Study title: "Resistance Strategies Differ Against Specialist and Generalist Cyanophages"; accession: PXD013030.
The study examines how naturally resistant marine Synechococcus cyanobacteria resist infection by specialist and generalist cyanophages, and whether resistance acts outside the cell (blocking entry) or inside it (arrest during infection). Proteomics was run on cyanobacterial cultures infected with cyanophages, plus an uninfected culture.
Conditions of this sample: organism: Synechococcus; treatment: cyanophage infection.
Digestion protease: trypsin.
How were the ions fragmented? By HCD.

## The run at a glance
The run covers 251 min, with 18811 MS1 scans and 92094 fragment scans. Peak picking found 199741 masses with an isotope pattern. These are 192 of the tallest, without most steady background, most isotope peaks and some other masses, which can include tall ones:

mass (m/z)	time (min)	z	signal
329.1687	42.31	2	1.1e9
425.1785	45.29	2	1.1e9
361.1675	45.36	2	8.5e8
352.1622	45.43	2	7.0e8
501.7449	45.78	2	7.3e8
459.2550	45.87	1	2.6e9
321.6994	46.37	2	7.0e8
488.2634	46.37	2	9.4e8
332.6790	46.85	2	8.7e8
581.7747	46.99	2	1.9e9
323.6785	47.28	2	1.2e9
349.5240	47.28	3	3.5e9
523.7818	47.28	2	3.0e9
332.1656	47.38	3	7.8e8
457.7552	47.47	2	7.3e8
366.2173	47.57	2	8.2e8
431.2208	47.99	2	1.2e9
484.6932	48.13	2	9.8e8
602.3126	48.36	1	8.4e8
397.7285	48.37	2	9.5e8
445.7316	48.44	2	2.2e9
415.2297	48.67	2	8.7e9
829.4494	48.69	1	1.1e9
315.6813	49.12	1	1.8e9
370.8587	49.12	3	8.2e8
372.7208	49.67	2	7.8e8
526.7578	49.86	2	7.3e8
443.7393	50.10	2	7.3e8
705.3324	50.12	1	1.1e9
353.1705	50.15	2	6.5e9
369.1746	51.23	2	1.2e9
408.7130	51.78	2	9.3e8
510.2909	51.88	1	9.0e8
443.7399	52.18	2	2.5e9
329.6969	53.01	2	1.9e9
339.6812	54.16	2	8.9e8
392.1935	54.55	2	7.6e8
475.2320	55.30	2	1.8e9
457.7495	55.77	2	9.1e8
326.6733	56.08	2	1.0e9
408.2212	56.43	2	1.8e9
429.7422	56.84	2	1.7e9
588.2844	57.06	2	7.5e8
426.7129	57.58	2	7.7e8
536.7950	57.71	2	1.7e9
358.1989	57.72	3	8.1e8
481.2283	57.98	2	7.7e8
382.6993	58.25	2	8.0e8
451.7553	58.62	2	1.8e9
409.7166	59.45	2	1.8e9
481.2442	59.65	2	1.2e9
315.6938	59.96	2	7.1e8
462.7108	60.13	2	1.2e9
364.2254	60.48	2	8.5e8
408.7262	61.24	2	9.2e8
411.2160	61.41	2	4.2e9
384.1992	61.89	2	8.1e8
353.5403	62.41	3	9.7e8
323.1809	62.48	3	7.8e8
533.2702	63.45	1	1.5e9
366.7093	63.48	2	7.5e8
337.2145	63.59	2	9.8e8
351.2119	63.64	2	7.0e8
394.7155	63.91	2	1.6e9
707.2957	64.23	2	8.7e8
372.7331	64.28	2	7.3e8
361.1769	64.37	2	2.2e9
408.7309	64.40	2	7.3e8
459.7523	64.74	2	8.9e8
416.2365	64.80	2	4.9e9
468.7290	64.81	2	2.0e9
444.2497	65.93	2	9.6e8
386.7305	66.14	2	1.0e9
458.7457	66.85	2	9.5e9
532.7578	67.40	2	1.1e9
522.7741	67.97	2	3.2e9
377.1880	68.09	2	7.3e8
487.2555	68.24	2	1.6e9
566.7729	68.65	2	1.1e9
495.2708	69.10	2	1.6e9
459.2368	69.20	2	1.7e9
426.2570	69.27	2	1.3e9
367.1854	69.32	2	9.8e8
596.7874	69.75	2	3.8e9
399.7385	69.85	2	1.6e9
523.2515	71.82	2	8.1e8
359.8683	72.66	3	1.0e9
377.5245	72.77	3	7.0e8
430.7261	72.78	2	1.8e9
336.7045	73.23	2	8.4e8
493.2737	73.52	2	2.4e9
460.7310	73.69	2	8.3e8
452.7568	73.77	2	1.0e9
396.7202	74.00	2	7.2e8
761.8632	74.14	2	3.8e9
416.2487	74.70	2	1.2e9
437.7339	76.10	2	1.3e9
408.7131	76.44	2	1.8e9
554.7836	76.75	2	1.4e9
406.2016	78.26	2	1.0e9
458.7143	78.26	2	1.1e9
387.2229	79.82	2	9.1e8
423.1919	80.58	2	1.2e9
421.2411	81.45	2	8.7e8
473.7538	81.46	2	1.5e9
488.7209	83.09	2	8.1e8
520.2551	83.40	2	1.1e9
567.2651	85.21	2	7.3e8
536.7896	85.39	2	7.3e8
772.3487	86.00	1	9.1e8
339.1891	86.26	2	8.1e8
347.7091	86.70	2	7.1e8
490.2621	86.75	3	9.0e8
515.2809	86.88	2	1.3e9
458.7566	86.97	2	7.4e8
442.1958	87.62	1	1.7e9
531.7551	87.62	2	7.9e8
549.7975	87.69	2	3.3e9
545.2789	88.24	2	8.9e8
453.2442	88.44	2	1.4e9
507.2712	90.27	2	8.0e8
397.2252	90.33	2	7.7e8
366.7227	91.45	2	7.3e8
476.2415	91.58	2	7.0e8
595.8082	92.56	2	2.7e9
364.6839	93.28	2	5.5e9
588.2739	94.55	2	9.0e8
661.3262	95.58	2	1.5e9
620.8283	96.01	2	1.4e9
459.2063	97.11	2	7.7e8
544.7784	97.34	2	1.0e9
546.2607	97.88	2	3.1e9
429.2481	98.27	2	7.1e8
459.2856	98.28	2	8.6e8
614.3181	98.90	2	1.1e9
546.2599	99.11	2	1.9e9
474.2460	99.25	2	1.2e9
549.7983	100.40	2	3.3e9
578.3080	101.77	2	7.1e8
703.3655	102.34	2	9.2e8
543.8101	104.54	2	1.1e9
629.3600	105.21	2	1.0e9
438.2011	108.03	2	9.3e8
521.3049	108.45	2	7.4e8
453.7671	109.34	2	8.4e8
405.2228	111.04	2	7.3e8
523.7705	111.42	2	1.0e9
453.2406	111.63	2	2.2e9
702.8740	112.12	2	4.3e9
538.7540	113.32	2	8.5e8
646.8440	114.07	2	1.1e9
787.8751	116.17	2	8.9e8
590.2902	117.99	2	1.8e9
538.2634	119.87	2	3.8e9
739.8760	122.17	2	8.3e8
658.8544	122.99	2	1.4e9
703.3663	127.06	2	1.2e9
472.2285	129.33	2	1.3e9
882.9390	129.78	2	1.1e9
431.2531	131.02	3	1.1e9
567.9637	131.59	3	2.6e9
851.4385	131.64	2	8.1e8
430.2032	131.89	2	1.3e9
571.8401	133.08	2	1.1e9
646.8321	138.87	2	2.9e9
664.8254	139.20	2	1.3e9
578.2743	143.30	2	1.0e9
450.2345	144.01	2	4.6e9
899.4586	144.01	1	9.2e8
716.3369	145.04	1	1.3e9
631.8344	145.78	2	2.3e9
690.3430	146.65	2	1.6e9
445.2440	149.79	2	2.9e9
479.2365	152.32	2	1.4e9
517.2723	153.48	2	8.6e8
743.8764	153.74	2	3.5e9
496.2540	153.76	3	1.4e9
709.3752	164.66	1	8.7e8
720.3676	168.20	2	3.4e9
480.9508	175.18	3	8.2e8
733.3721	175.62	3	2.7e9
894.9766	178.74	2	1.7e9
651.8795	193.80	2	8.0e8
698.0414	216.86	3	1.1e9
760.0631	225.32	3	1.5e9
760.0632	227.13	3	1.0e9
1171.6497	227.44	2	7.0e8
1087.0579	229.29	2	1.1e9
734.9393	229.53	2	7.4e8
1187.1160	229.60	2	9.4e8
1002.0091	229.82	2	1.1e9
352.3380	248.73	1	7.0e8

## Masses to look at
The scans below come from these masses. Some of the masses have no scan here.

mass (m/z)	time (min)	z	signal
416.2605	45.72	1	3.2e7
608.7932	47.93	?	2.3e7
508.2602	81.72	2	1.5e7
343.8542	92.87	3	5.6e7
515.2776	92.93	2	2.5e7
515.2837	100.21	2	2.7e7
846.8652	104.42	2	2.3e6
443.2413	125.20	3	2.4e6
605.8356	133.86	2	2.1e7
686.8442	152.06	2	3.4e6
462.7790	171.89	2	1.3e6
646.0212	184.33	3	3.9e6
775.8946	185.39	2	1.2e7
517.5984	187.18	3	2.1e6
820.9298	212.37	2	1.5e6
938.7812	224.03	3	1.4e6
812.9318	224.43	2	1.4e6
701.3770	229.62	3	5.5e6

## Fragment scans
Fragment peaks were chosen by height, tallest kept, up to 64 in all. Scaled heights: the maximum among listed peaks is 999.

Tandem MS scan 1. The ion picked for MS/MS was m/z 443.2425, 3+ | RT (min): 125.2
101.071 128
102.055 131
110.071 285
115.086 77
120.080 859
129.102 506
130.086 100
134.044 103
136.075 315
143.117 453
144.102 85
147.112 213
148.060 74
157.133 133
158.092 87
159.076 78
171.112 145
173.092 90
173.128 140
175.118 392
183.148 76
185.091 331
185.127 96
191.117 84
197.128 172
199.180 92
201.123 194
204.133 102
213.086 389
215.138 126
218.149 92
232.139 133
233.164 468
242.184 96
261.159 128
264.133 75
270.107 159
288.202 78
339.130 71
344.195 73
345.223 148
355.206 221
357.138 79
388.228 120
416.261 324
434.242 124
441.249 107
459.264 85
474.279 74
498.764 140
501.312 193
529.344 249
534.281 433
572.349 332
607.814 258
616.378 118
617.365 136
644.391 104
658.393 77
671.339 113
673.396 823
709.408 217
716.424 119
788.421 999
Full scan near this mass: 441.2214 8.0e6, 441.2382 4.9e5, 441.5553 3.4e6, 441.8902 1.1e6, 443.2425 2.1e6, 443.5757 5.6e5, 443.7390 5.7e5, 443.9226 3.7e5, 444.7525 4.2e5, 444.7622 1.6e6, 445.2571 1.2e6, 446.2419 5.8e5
Peak assignments: {"immonium H": 110.071, "immonium F": 120.080, "y1-NH3": 158.092, "y1": 175.118, "a2": 233.164, "b2": 261.159, "y7(2+)": 355.206, "y4": 388.228, "y9(2+)": 441.249, "y10(2+)": 498.764, "y5": 501.312, "y11(2+)": 534.281, "y6": 572.349, "y12(2+)": 607.814, "y7": 709.408}
Assignment: IFADATHAIAAAR
Match confidence: 99%
Other possibilities: none

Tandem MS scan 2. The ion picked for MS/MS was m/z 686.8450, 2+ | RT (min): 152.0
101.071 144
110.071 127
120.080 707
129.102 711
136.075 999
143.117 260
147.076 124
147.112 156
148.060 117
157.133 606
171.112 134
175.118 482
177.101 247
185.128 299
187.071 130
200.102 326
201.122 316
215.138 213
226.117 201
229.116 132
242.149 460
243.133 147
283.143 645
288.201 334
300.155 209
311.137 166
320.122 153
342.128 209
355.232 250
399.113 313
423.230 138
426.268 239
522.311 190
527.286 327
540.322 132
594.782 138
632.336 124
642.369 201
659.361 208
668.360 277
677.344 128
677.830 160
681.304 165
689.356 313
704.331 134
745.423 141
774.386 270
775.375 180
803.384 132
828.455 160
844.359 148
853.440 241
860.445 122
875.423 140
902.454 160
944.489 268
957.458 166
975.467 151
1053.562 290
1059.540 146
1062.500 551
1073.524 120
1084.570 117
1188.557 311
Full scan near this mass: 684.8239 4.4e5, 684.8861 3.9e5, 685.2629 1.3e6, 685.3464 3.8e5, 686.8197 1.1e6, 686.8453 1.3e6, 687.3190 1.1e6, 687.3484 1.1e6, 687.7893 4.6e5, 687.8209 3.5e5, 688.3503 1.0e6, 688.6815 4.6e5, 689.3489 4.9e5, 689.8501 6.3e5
Peak assignments: {"immonium H": 110.071, "immonium F": 120.080, "a2": 157.133, "y1": 175.118, "b2": 185.128, "y2": 288.201, "b3": 300.155, "y10(2+)": 594.782, "y5": 659.361, "y6": 774.386, "y8": 944.489, "y9": 1073.524, "y10": 1188.557}
Assignment: AIDEGLDFSHLR
Match confidence: 50%
Other possibilities: ALDEGLDFSHLR [50%]
Leucine and isoleucine cannot be told apart here.

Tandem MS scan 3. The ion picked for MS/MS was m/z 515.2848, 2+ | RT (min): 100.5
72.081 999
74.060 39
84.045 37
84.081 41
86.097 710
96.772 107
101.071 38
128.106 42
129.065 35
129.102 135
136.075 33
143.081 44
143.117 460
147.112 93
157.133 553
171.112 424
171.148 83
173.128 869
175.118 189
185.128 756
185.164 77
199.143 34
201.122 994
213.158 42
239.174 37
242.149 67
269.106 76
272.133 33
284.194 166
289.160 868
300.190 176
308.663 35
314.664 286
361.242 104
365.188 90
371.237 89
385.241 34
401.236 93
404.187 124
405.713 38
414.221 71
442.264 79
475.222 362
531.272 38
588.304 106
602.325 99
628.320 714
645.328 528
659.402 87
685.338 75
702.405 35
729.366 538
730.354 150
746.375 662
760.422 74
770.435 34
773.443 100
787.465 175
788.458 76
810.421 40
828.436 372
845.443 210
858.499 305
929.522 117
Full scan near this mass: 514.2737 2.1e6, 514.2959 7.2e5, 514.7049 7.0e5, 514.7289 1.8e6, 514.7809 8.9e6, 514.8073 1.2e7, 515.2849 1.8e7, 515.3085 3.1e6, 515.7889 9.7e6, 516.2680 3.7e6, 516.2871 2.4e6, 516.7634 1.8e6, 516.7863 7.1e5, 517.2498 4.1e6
Peak assignments: {"immonium V": 72.081, "immonium T": 74.060, "immonium L/I": 86.097, "int GI-CO": 143.117, "a2": 157.133, "int GI": 171.112, "int VT-CO": 173.128, "y1": 175.118, "b2": 185.128, "int LV-CO": 185.164, "int VT": 201.122, "int LV": 213.158, "int GIA": 242.149, "y2-NH3": 272.133, "b3": 284.194, "y2": 289.160, "b4": 385.241, "y3": 404.187, "y8-H2O(2+)": 414.221, "b5": 442.264, "y4": 475.222, "y5": 588.304, "y6": 645.328, "y7": 746.375, "y8": 845.443}
Assignment: ALVTGIAN(+0.98)NR
Match confidence: 98%
Other possibilities: none

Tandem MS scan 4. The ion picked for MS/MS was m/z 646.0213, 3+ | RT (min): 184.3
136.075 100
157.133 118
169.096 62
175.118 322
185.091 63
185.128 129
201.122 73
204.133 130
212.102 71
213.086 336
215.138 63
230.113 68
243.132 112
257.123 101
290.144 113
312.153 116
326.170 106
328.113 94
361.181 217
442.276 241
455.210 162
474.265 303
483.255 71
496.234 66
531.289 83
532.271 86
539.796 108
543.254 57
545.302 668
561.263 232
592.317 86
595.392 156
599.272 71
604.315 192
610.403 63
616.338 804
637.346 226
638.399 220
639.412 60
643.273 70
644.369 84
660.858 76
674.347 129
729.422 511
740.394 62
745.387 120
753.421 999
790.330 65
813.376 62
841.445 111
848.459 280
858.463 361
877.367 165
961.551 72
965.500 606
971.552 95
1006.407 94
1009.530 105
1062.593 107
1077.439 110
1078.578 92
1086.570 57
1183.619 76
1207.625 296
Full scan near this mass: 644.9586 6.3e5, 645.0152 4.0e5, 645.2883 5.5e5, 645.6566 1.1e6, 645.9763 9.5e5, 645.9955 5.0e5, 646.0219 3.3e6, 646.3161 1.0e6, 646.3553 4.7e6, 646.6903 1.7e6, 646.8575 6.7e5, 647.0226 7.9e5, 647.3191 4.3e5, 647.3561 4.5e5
Peak assignments: {"int LA-CO": 157.133, "int AP": 169.096, "y1": 175.118, "int DP-CO": 185.091, "int LA": 185.128, "int DP": 213.086, "int IT": 215.138, "int LE": 243.132, "y2": 290.144, "int PVD": 312.153, "int PDL": 326.170, "int DPD": 328.113, "y3": 361.181, "b4": 442.276, "int PDLE": 455.210, "y4": 474.265, "b9(2+)": 483.255, "b10(2+)": 539.796, "y5": 545.302, "y11(2+)": 592.317, "b11(2+)": 604.315, "a6": 610.403, "y6": 616.338, "b6": 638.399, "b12(2+)": 660.858, "y7": 729.422, "b7": 753.421, "y8-NH3": 841.445, "y8": 858.463, "b9": 965.500, "y9": 971.552, "b10": 1078.578, "y10": 1086.570, "y11": 1183.619, "b11": 1207.625}
Assignment: RITAPVDPDLELAAIADR
Match confidence: 99%
Other possibilities: none

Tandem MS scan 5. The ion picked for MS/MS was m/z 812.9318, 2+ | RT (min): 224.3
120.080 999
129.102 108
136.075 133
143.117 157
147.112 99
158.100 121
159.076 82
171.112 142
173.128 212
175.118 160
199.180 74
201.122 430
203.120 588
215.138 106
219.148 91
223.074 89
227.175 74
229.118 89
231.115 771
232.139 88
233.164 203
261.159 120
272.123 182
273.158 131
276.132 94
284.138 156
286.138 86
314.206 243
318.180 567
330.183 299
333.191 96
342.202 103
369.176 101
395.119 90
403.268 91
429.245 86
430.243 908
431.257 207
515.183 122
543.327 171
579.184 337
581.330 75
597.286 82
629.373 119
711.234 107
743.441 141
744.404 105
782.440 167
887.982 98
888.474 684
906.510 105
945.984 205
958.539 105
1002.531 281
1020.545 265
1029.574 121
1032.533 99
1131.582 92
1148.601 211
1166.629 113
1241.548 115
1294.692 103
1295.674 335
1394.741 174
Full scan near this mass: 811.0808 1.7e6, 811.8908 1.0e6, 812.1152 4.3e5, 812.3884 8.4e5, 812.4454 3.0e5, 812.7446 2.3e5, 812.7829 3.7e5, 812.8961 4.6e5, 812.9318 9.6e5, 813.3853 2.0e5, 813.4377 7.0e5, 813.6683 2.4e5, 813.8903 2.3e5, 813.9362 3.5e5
Peak assignments: {"immonium F": 120.080, "y1-H2O": 129.102, "immonium Y": 136.075, "y1": 147.112, "int SL-CO": 173.128, "int LL-CO": 199.180, "int SL": 201.122, "a2": 203.120, "int LL": 227.175, "b2": 231.115, "int FQ": 276.132, "int PW": 284.138, "int SLL": 314.206, "b3": 330.183, "y2": 333.191, "y3": 430.243, "y4": 543.327, "y6": 743.441, "y7": 906.510, "y8-H2O": 1002.531, "y8": 1020.545, "y9-NH3": 1131.582, "y9": 1148.601, "y10": 1295.674, "y11": 1394.741}
Assignment: MVVFQNYSLLPWK
Match confidence: 99%
Other possibilities: none

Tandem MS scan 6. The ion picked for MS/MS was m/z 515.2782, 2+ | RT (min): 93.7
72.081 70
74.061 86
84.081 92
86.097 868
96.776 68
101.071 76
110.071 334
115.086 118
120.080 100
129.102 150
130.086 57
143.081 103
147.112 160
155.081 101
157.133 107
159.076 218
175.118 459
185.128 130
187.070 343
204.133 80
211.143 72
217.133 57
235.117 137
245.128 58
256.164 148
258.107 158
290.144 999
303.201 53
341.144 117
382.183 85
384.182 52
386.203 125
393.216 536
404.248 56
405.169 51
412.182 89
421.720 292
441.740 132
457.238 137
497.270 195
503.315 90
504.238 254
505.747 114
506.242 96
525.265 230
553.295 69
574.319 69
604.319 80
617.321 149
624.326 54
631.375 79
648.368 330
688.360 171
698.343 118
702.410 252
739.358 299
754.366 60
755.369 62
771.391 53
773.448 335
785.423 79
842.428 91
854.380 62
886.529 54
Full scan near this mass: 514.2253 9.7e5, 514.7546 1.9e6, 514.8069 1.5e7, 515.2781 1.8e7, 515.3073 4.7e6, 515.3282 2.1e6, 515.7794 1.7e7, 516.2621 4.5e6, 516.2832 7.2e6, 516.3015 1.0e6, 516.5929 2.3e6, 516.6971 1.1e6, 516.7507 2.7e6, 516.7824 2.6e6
Peak assignments: {"immonium K-NH3": 84.081, "immonium L/I": 86.097, "immonium Q": 101.071, "immonium H": 110.071, "immonium F": 120.080, "y1-H2O": 129.102, "y1-NH3": 130.086, "y1": 147.112, "a2": 217.133, "b2": 245.128, "b3": 382.183, "y6(2+)": 393.216, "y7(2+)": 441.740, "b5-H2O": 574.319, "y5": 648.368, "b6": 755.369, "y6": 785.423}
Assignment: FPHPIYQK
Match confidence: 95%
Other possibilities: none

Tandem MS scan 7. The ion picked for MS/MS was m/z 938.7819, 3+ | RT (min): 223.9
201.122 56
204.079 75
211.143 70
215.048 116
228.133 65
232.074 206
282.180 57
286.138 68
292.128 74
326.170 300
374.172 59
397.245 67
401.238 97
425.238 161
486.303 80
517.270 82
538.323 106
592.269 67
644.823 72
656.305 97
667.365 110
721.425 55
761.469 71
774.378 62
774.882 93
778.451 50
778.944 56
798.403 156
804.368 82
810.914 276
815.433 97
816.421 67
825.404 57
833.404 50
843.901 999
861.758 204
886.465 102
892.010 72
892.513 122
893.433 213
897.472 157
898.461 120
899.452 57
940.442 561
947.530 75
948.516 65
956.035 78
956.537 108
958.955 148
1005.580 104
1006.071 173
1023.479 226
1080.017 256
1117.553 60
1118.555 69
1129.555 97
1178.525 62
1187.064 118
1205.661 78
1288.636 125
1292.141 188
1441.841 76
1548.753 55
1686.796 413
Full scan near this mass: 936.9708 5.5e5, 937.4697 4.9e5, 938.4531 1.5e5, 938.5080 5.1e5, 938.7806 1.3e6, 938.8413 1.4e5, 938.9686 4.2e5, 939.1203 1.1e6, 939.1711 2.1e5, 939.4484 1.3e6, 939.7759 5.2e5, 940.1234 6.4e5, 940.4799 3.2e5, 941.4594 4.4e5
Peak assignments: {"a2": 204.079, "int PL": 211.143, "b2": 232.074, "int PLD": 326.170, "int LEM": 374.172, "int PLDV": 425.238, "y5": 517.270, "int PLDVL": 538.323, "y12(2+)": 644.823, "b6": 656.305, "int PLDVLE": 667.365, "y8-NH3": 798.403, "y8": 815.433, "y15(2+)": 843.901, "y23(3+)": 861.758, "y9": 886.465, "y16(2+)": 893.433, "y17(2+)": 958.955, "y18(2+)": 1023.479, "y19(2+)": 1080.017, "y20(2+)": 1129.555, "y21(2+)": 1187.064, "y12": 1288.636, "y23(2+)": 1292.141, "y15": 1686.796}
Assignment: AC(+57.02)PLDVLEMVPWDGC(+57.02)K(+57.02)AGQIASSPR
Match confidence: 75%
Other possibilities: none

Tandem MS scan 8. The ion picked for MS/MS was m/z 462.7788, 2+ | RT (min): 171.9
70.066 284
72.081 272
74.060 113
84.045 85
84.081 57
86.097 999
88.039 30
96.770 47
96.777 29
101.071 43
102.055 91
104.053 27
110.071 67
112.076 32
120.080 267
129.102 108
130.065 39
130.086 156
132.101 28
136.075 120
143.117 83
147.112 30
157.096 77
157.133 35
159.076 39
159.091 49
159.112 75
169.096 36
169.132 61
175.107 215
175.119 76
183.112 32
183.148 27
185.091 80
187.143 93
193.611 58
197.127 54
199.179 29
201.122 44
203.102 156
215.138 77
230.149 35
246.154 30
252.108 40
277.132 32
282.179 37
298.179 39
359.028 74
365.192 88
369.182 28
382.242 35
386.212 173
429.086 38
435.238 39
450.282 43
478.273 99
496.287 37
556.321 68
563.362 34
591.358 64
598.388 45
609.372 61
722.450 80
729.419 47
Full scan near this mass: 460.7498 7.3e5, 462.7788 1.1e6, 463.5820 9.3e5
Peak assignments: {"a1": 74.060, "immonium L/I": 86.097, "immonium H": 110.071, "y1": 132.101, "a2": 175.107, "b2-H2O": 185.091, "b2": 203.102, "b3-H2O": 298.179, "int LNH": 365.192, "y3": 382.242, "y4-H2O": 478.273, "y4": 496.287, "y5": 609.372, "y6": 722.450}
Assignment: TTLLNHIL
Match confidence: 80%
Other possibilities: none

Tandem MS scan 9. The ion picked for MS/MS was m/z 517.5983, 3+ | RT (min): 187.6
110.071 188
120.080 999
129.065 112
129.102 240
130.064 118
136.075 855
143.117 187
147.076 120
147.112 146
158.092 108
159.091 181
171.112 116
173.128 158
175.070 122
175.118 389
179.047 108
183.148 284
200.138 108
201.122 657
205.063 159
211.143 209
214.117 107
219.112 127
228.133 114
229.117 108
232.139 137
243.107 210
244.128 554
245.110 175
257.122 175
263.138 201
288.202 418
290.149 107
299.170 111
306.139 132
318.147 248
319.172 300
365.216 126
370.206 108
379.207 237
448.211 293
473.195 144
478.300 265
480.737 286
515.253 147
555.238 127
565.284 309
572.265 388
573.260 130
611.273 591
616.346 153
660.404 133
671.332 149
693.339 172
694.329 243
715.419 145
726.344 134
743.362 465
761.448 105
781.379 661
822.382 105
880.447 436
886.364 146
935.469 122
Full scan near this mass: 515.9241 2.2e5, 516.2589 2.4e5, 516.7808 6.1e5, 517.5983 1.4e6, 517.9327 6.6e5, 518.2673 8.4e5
Peak assignments: {"immonium Y": 136.075, "y1-NH3": 158.092, "a2": 175.070, "y1": 175.118, "int SGV": 244.128, "y5(2+)": 306.139, "y3": 319.172, "int GVNV": 370.206, "y4": 448.211, "b5": 473.195, "b6-NH3": 555.238, "b6": 572.265, "y5": 611.273, "b7": 671.332, "y7": 781.379, "y8": 880.447}
Assignment: DSGVNVVVGLYEGSR
Match confidence: 99%
Other possibilities: none

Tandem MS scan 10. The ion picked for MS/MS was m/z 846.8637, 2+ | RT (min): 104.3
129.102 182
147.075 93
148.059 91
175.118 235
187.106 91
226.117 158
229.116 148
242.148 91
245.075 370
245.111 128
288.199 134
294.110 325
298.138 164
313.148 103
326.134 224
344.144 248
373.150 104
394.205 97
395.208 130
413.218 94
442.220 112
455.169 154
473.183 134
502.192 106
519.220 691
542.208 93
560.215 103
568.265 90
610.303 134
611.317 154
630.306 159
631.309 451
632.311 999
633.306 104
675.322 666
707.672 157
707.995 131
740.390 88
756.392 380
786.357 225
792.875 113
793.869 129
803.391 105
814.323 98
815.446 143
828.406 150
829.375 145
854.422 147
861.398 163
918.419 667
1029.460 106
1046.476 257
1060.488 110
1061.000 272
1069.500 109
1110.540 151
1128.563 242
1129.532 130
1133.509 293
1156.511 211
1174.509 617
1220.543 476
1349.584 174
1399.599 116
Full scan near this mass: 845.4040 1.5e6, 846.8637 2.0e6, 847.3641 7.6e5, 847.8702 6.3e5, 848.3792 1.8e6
Peak assignments: {"y1": 147.075, "int PQ": 226.117, "int VE": 229.116, "b2": 245.075, "y2": 294.110, "b3-H2O": 326.134, "b3": 344.144, "int PQM(+15.99)": 373.150, "b4": 473.183, "y4-NH3": 502.192, "y4": 519.220, "b5-H2O": 542.208, "b5": 560.215, "y5": 675.322, "b8-H2O": 814.323, "y7-CH4SO": 854.422, "y6": 861.398, "y7": 918.419, "y8-NH3": 1029.460, "y8": 1046.476, "y9": 1133.509, "b10": 1174.509, "y10": 1220.543, "y11": 1349.584}
Assignment: EDVESSQGWRPQM(+15.99)Q
Match confidence: 99%
Other possibilities: none

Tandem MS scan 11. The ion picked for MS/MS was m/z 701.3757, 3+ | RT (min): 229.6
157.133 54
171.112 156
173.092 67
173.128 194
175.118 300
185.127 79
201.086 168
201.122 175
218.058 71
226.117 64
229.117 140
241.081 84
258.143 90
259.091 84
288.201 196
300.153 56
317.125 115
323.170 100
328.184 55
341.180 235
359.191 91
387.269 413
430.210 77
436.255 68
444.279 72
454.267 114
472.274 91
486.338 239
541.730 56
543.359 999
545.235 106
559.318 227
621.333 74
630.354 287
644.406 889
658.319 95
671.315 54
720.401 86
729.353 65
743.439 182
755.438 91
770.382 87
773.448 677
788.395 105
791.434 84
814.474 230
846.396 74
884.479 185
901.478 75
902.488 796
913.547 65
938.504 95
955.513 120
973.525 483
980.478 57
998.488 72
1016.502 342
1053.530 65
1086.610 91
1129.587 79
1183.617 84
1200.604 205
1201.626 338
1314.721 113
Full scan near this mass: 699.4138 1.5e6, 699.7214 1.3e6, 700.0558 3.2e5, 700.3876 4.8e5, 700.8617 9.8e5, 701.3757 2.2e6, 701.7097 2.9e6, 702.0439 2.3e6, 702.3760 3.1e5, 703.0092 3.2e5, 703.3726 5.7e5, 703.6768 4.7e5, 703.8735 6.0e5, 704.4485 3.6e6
Peak assignments: {"int LA-CO": 157.133, "b2": 171.112, "int AE-CO": 173.092, "int IS-CO": 173.128, "int LA": 185.127, "int AE": 201.086, "int IS": 201.122, "int GC(+57.02)": 218.058, "int LD": 229.117, "int EE-H2O": 241.081, "b3": 258.143, "int EE": 259.091, "y2": 288.201, "int DLA": 300.153, "int VGC(+57.02)": 317.125, "b4-H2O": 341.180, "b4": 359.191, "y3": 387.269, "int VGC(+57.02)L": 430.210, "y4": 486.338, "y5": 543.359, "y6": 644.406, "y7-H2O": 755.438, "b8-H2O": 770.382, "y7": 773.448, "b8": 788.395, "y8-H2O": 884.479, "b9": 901.478, "y8": 902.488, "y9-H2O": 955.513, "y9": 973.525, "b10-H2O": 998.488, "b10": 1016.502, "y10": 1086.610, "b11": 1129.587, "y11-H2O": 1183.617, "y11": 1201.626, "y12": 1314.721}
Assignment: GISTVGC(+57.02)LLDLAEETGVVVR(+14.02)
Match confidence: 50%
Other possibilities: none

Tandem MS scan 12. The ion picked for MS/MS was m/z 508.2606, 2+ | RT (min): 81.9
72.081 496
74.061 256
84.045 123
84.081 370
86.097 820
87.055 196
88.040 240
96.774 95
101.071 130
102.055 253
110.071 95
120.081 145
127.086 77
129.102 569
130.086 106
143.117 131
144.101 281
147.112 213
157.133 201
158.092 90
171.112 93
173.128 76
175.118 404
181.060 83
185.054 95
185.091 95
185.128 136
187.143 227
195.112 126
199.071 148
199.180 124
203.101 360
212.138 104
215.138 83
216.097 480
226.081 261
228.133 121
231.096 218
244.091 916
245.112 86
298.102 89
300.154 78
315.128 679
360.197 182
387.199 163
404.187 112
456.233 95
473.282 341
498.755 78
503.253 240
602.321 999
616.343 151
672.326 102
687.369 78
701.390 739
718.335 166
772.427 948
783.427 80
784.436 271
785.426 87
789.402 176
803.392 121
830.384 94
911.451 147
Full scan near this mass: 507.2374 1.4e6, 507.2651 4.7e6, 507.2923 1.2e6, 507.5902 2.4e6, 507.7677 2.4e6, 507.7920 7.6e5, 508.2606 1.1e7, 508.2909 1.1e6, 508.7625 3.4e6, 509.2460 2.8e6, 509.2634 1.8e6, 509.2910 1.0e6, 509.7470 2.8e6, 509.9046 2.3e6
Peak assignments: {"immonium V": 72.081, "immonium E-H2O": 84.045, "immonium L/I": 86.097, "a1": 87.055, "immonium E": 102.055, "int AV-CO": 143.117, "int LA-CO": 157.133, "y1-NH3": 158.092, "int AV": 171.112, "y1": 175.118, "int LA": 185.128, "a2": 216.097, "b2-H2O": 226.081, "b2": 244.091, "b3-NH3": 298.102, "int EAV": 300.154, "b3": 315.128, "y3": 360.197, "y4": 473.282, "y5": 602.321, "y6": 701.390, "y7": 772.427}
Assignment: NEAVELANR
Match confidence: 99%
Other possibilities: none

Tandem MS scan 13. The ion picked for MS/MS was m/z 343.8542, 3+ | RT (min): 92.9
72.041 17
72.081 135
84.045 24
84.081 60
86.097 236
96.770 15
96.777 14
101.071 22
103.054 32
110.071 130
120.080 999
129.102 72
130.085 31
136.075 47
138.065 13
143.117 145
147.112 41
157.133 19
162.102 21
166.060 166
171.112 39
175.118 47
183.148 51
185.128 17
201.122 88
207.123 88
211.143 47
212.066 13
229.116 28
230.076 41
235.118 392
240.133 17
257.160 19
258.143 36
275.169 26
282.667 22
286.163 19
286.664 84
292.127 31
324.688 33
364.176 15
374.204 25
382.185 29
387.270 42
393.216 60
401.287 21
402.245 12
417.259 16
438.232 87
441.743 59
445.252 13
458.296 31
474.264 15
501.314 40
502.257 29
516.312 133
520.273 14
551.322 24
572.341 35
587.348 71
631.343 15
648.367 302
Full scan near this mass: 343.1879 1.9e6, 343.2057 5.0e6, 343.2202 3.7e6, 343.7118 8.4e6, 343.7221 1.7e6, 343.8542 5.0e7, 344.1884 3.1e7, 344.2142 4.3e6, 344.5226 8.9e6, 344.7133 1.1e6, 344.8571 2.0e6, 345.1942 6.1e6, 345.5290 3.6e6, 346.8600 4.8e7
Same neutral mass as scan 6, in a different charge state. Recurring here: that scan's b3, y1, y5, y6(2+) and y7(2+).
Peak assignments: {"immonium Q-NH3": 84.045, "immonium K-NH3": 84.081, "immonium L/I": 86.097, "immonium Q": 101.071, "immonium H": 110.071, "immonium F": 120.080, "y1-H2O": 129.102, "y1-NH3": 130.085, "immonium Y": 136.075, "y1": 147.112, "int PI-CO": 183.148, "int PH-CO": 207.123, "int PI": 211.143, "int PH": 235.118, "y2-H2O": 257.160, "y2-NH3": 258.143, "y2": 275.169, "int YQ": 292.127, "y5(2+)": 324.688, "b3-H2O": 364.176, "int PIY": 374.204, "b3": 382.185, "y6(2+)": 393.216, "y3": 438.232, "y7(2+)": 441.743, "int PHPI": 445.252, "y5-NH3": 631.343, "y5": 648.367}
Assignment: FPHPIYQK
Match confidence: 99%
Other possibilities: none

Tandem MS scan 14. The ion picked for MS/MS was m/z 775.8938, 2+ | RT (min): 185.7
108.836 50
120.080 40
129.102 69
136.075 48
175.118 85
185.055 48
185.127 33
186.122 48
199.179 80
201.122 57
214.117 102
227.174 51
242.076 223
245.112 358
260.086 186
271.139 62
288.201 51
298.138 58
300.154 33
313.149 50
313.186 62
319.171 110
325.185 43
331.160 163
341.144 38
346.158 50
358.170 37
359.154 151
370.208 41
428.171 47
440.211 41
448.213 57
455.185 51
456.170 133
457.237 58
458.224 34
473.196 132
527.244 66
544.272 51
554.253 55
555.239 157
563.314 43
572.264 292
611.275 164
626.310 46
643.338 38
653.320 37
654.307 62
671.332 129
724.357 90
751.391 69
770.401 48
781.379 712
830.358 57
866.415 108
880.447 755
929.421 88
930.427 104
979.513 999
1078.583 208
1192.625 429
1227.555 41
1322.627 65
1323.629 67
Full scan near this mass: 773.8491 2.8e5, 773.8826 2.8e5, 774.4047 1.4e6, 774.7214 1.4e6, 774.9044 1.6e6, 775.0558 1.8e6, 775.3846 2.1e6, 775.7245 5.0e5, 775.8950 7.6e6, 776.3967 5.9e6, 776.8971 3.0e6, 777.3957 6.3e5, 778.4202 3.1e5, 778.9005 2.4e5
The same neutral mass as scan 9, in a different charge state, but 2 min earlier. The peaks in common include scan 9's b6, b7, y1, y3, y4, y5, y7 and y8.
Peak assignments: {"immonium Y": 136.075, "y1": 175.118, "b2-H2O": 185.055, "int VN-CO": 186.122, "int VN": 214.117, "b3-H2O": 242.076, "b3": 260.086, "int GVN": 271.139, "int VNV": 313.186, "y3": 319.171, "a4": 331.160, "b4-H2O": 341.144, "int SGVN": 358.170, "b4": 359.154, "int GVNV": 370.208, "y4": 448.213, "b5-H2O": 455.185, "b5-NH3": 456.170, "b5": 473.196, "a6": 544.272, "b6-H2O": 554.253, "b6-NH3": 555.239, "b6": 572.264, "y5": 611.275, "a7": 643.338, "b7-H2O": 653.320, "b7-NH3": 654.307, "b7": 671.332, "y6": 724.357, "b8": 770.401, "y7": 781.379, "y8": 880.447, "y9": 979.513, "y10": 1078.583, "y11": 1192.625}
Assignment: DSGVNVVVGLYEGSR
Match confidence: 99%
Other possibilities: none

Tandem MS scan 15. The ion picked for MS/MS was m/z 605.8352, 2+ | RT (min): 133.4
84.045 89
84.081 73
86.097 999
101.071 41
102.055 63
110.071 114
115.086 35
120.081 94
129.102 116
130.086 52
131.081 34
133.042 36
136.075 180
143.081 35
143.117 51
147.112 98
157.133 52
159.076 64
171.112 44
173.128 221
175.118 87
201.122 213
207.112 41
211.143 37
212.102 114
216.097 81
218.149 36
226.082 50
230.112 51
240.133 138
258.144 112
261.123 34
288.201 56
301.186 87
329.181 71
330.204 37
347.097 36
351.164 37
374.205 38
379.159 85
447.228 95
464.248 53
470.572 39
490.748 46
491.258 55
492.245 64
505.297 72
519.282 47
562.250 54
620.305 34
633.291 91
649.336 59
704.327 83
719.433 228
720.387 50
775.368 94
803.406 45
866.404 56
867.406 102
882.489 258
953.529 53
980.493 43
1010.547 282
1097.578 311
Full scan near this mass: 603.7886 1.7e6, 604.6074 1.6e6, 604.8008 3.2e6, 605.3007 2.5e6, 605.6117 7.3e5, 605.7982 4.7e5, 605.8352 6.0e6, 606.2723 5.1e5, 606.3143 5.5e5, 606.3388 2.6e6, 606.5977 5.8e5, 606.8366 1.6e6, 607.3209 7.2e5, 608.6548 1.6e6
Peak assignments: {"immonium K-NH3": 84.081, "immonium L/I": 86.097, "y1-H2O": 129.102, "y1-NH3": 130.086, "immonium Y": 136.075, "y1": 147.112, "a2": 173.128, "b2": 201.122, "int SGA": 216.097, "y2": 218.149, "b3-H2O": 240.133, "b3": 258.144, "a4": 301.186, "b4": 329.181, "int SGAY": 379.159, "a5": 464.248, "b5": 492.245, "y5": 505.297, "y7": 719.433, "y8": 882.489, "y9": 953.529, "y10": 1010.547, "y11": 1097.578}
Assignment: ISGAYITSSLAK
Match confidence: 99%
Other possibilities: none

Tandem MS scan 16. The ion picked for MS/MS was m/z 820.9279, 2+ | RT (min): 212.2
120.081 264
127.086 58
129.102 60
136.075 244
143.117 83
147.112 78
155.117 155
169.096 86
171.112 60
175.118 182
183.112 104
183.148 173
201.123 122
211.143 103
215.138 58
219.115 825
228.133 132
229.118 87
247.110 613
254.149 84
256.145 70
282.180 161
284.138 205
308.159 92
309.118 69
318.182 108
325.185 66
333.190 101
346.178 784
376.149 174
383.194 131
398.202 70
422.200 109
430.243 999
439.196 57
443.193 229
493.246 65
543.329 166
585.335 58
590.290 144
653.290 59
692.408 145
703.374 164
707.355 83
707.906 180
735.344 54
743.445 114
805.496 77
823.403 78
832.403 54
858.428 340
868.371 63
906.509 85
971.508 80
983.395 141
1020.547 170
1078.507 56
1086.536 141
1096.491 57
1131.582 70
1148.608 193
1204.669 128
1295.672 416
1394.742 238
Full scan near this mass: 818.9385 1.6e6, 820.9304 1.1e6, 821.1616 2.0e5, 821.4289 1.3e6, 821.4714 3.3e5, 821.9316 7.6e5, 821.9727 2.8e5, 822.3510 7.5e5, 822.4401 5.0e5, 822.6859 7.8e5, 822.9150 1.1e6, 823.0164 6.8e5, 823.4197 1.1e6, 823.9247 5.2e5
Against scan 5, this peptide measures about 15.99 Da heavier. Recurring here: that scan's y3, y4, y6, y7, y8, y9, y10 and y11. Moved by the same mass: scan 5's b2 to 247.110, b3 to 346.178.
Peak assignments: {"immonium F": 120.081, "y1-H2O": 129.102, "immonium Y": 136.075, "y1": 147.112, "b2-CH4SO": 183.112, "int LP-CO": 183.148, "int SL": 201.123, "int LP": 211.143, "a2": 219.115, "b2": 247.110, "int PW-CO": 256.145, "b3-CH4SO": 282.180, "int PW": 284.138, "a3": 318.182, "y2": 333.190, "b3": 346.178, "y3": 430.243, "b4": 493.246, "y4": 543.329, "a6": 707.355, "b6": 735.344, "y6": 743.445, "y7": 906.509, "y8": 1020.547, "y9-NH3": 1131.582, "y9": 1148.608, "y10": 1295.672, "y11": 1394.742}
Assignment: M(+15.99)VVFQNYSLLPWK
Match confidence: 99%
Other possibilities: none

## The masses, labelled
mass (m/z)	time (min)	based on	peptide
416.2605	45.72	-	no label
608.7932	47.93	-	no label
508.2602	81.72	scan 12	NEAVELANR
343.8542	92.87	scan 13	FPHPIYQK
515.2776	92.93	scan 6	FPHPIYQK
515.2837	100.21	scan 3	ALVTGIAN(+0.98)NR
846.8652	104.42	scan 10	EDVESSQGWRPQM(+15.99)Q
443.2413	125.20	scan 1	IFADATHAIAAAR
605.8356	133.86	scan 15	ISGAYITSSLAK
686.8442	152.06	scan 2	AIDEGLDFSHLR (I or L uncertain)
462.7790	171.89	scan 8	TTLLNHIL (uncertain)
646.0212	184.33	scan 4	RITAPVDPDLELAAIADR
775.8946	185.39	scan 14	DSGVNVVVGLYEGSR
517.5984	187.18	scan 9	DSGVNVVVGLYEGSR
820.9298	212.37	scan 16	M(+15.99)VVFQNYSLLPWK
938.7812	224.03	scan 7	AC(+57.02)PLDVLEMVPWDGC(+57.02)K(+57.02)AGQIASSPR (uncertain)
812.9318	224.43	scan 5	MVVFQNYSLLPWK
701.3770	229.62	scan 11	GISTVGC(+57.02)LLDLAEETGVVVR(+14.02) (uncertain)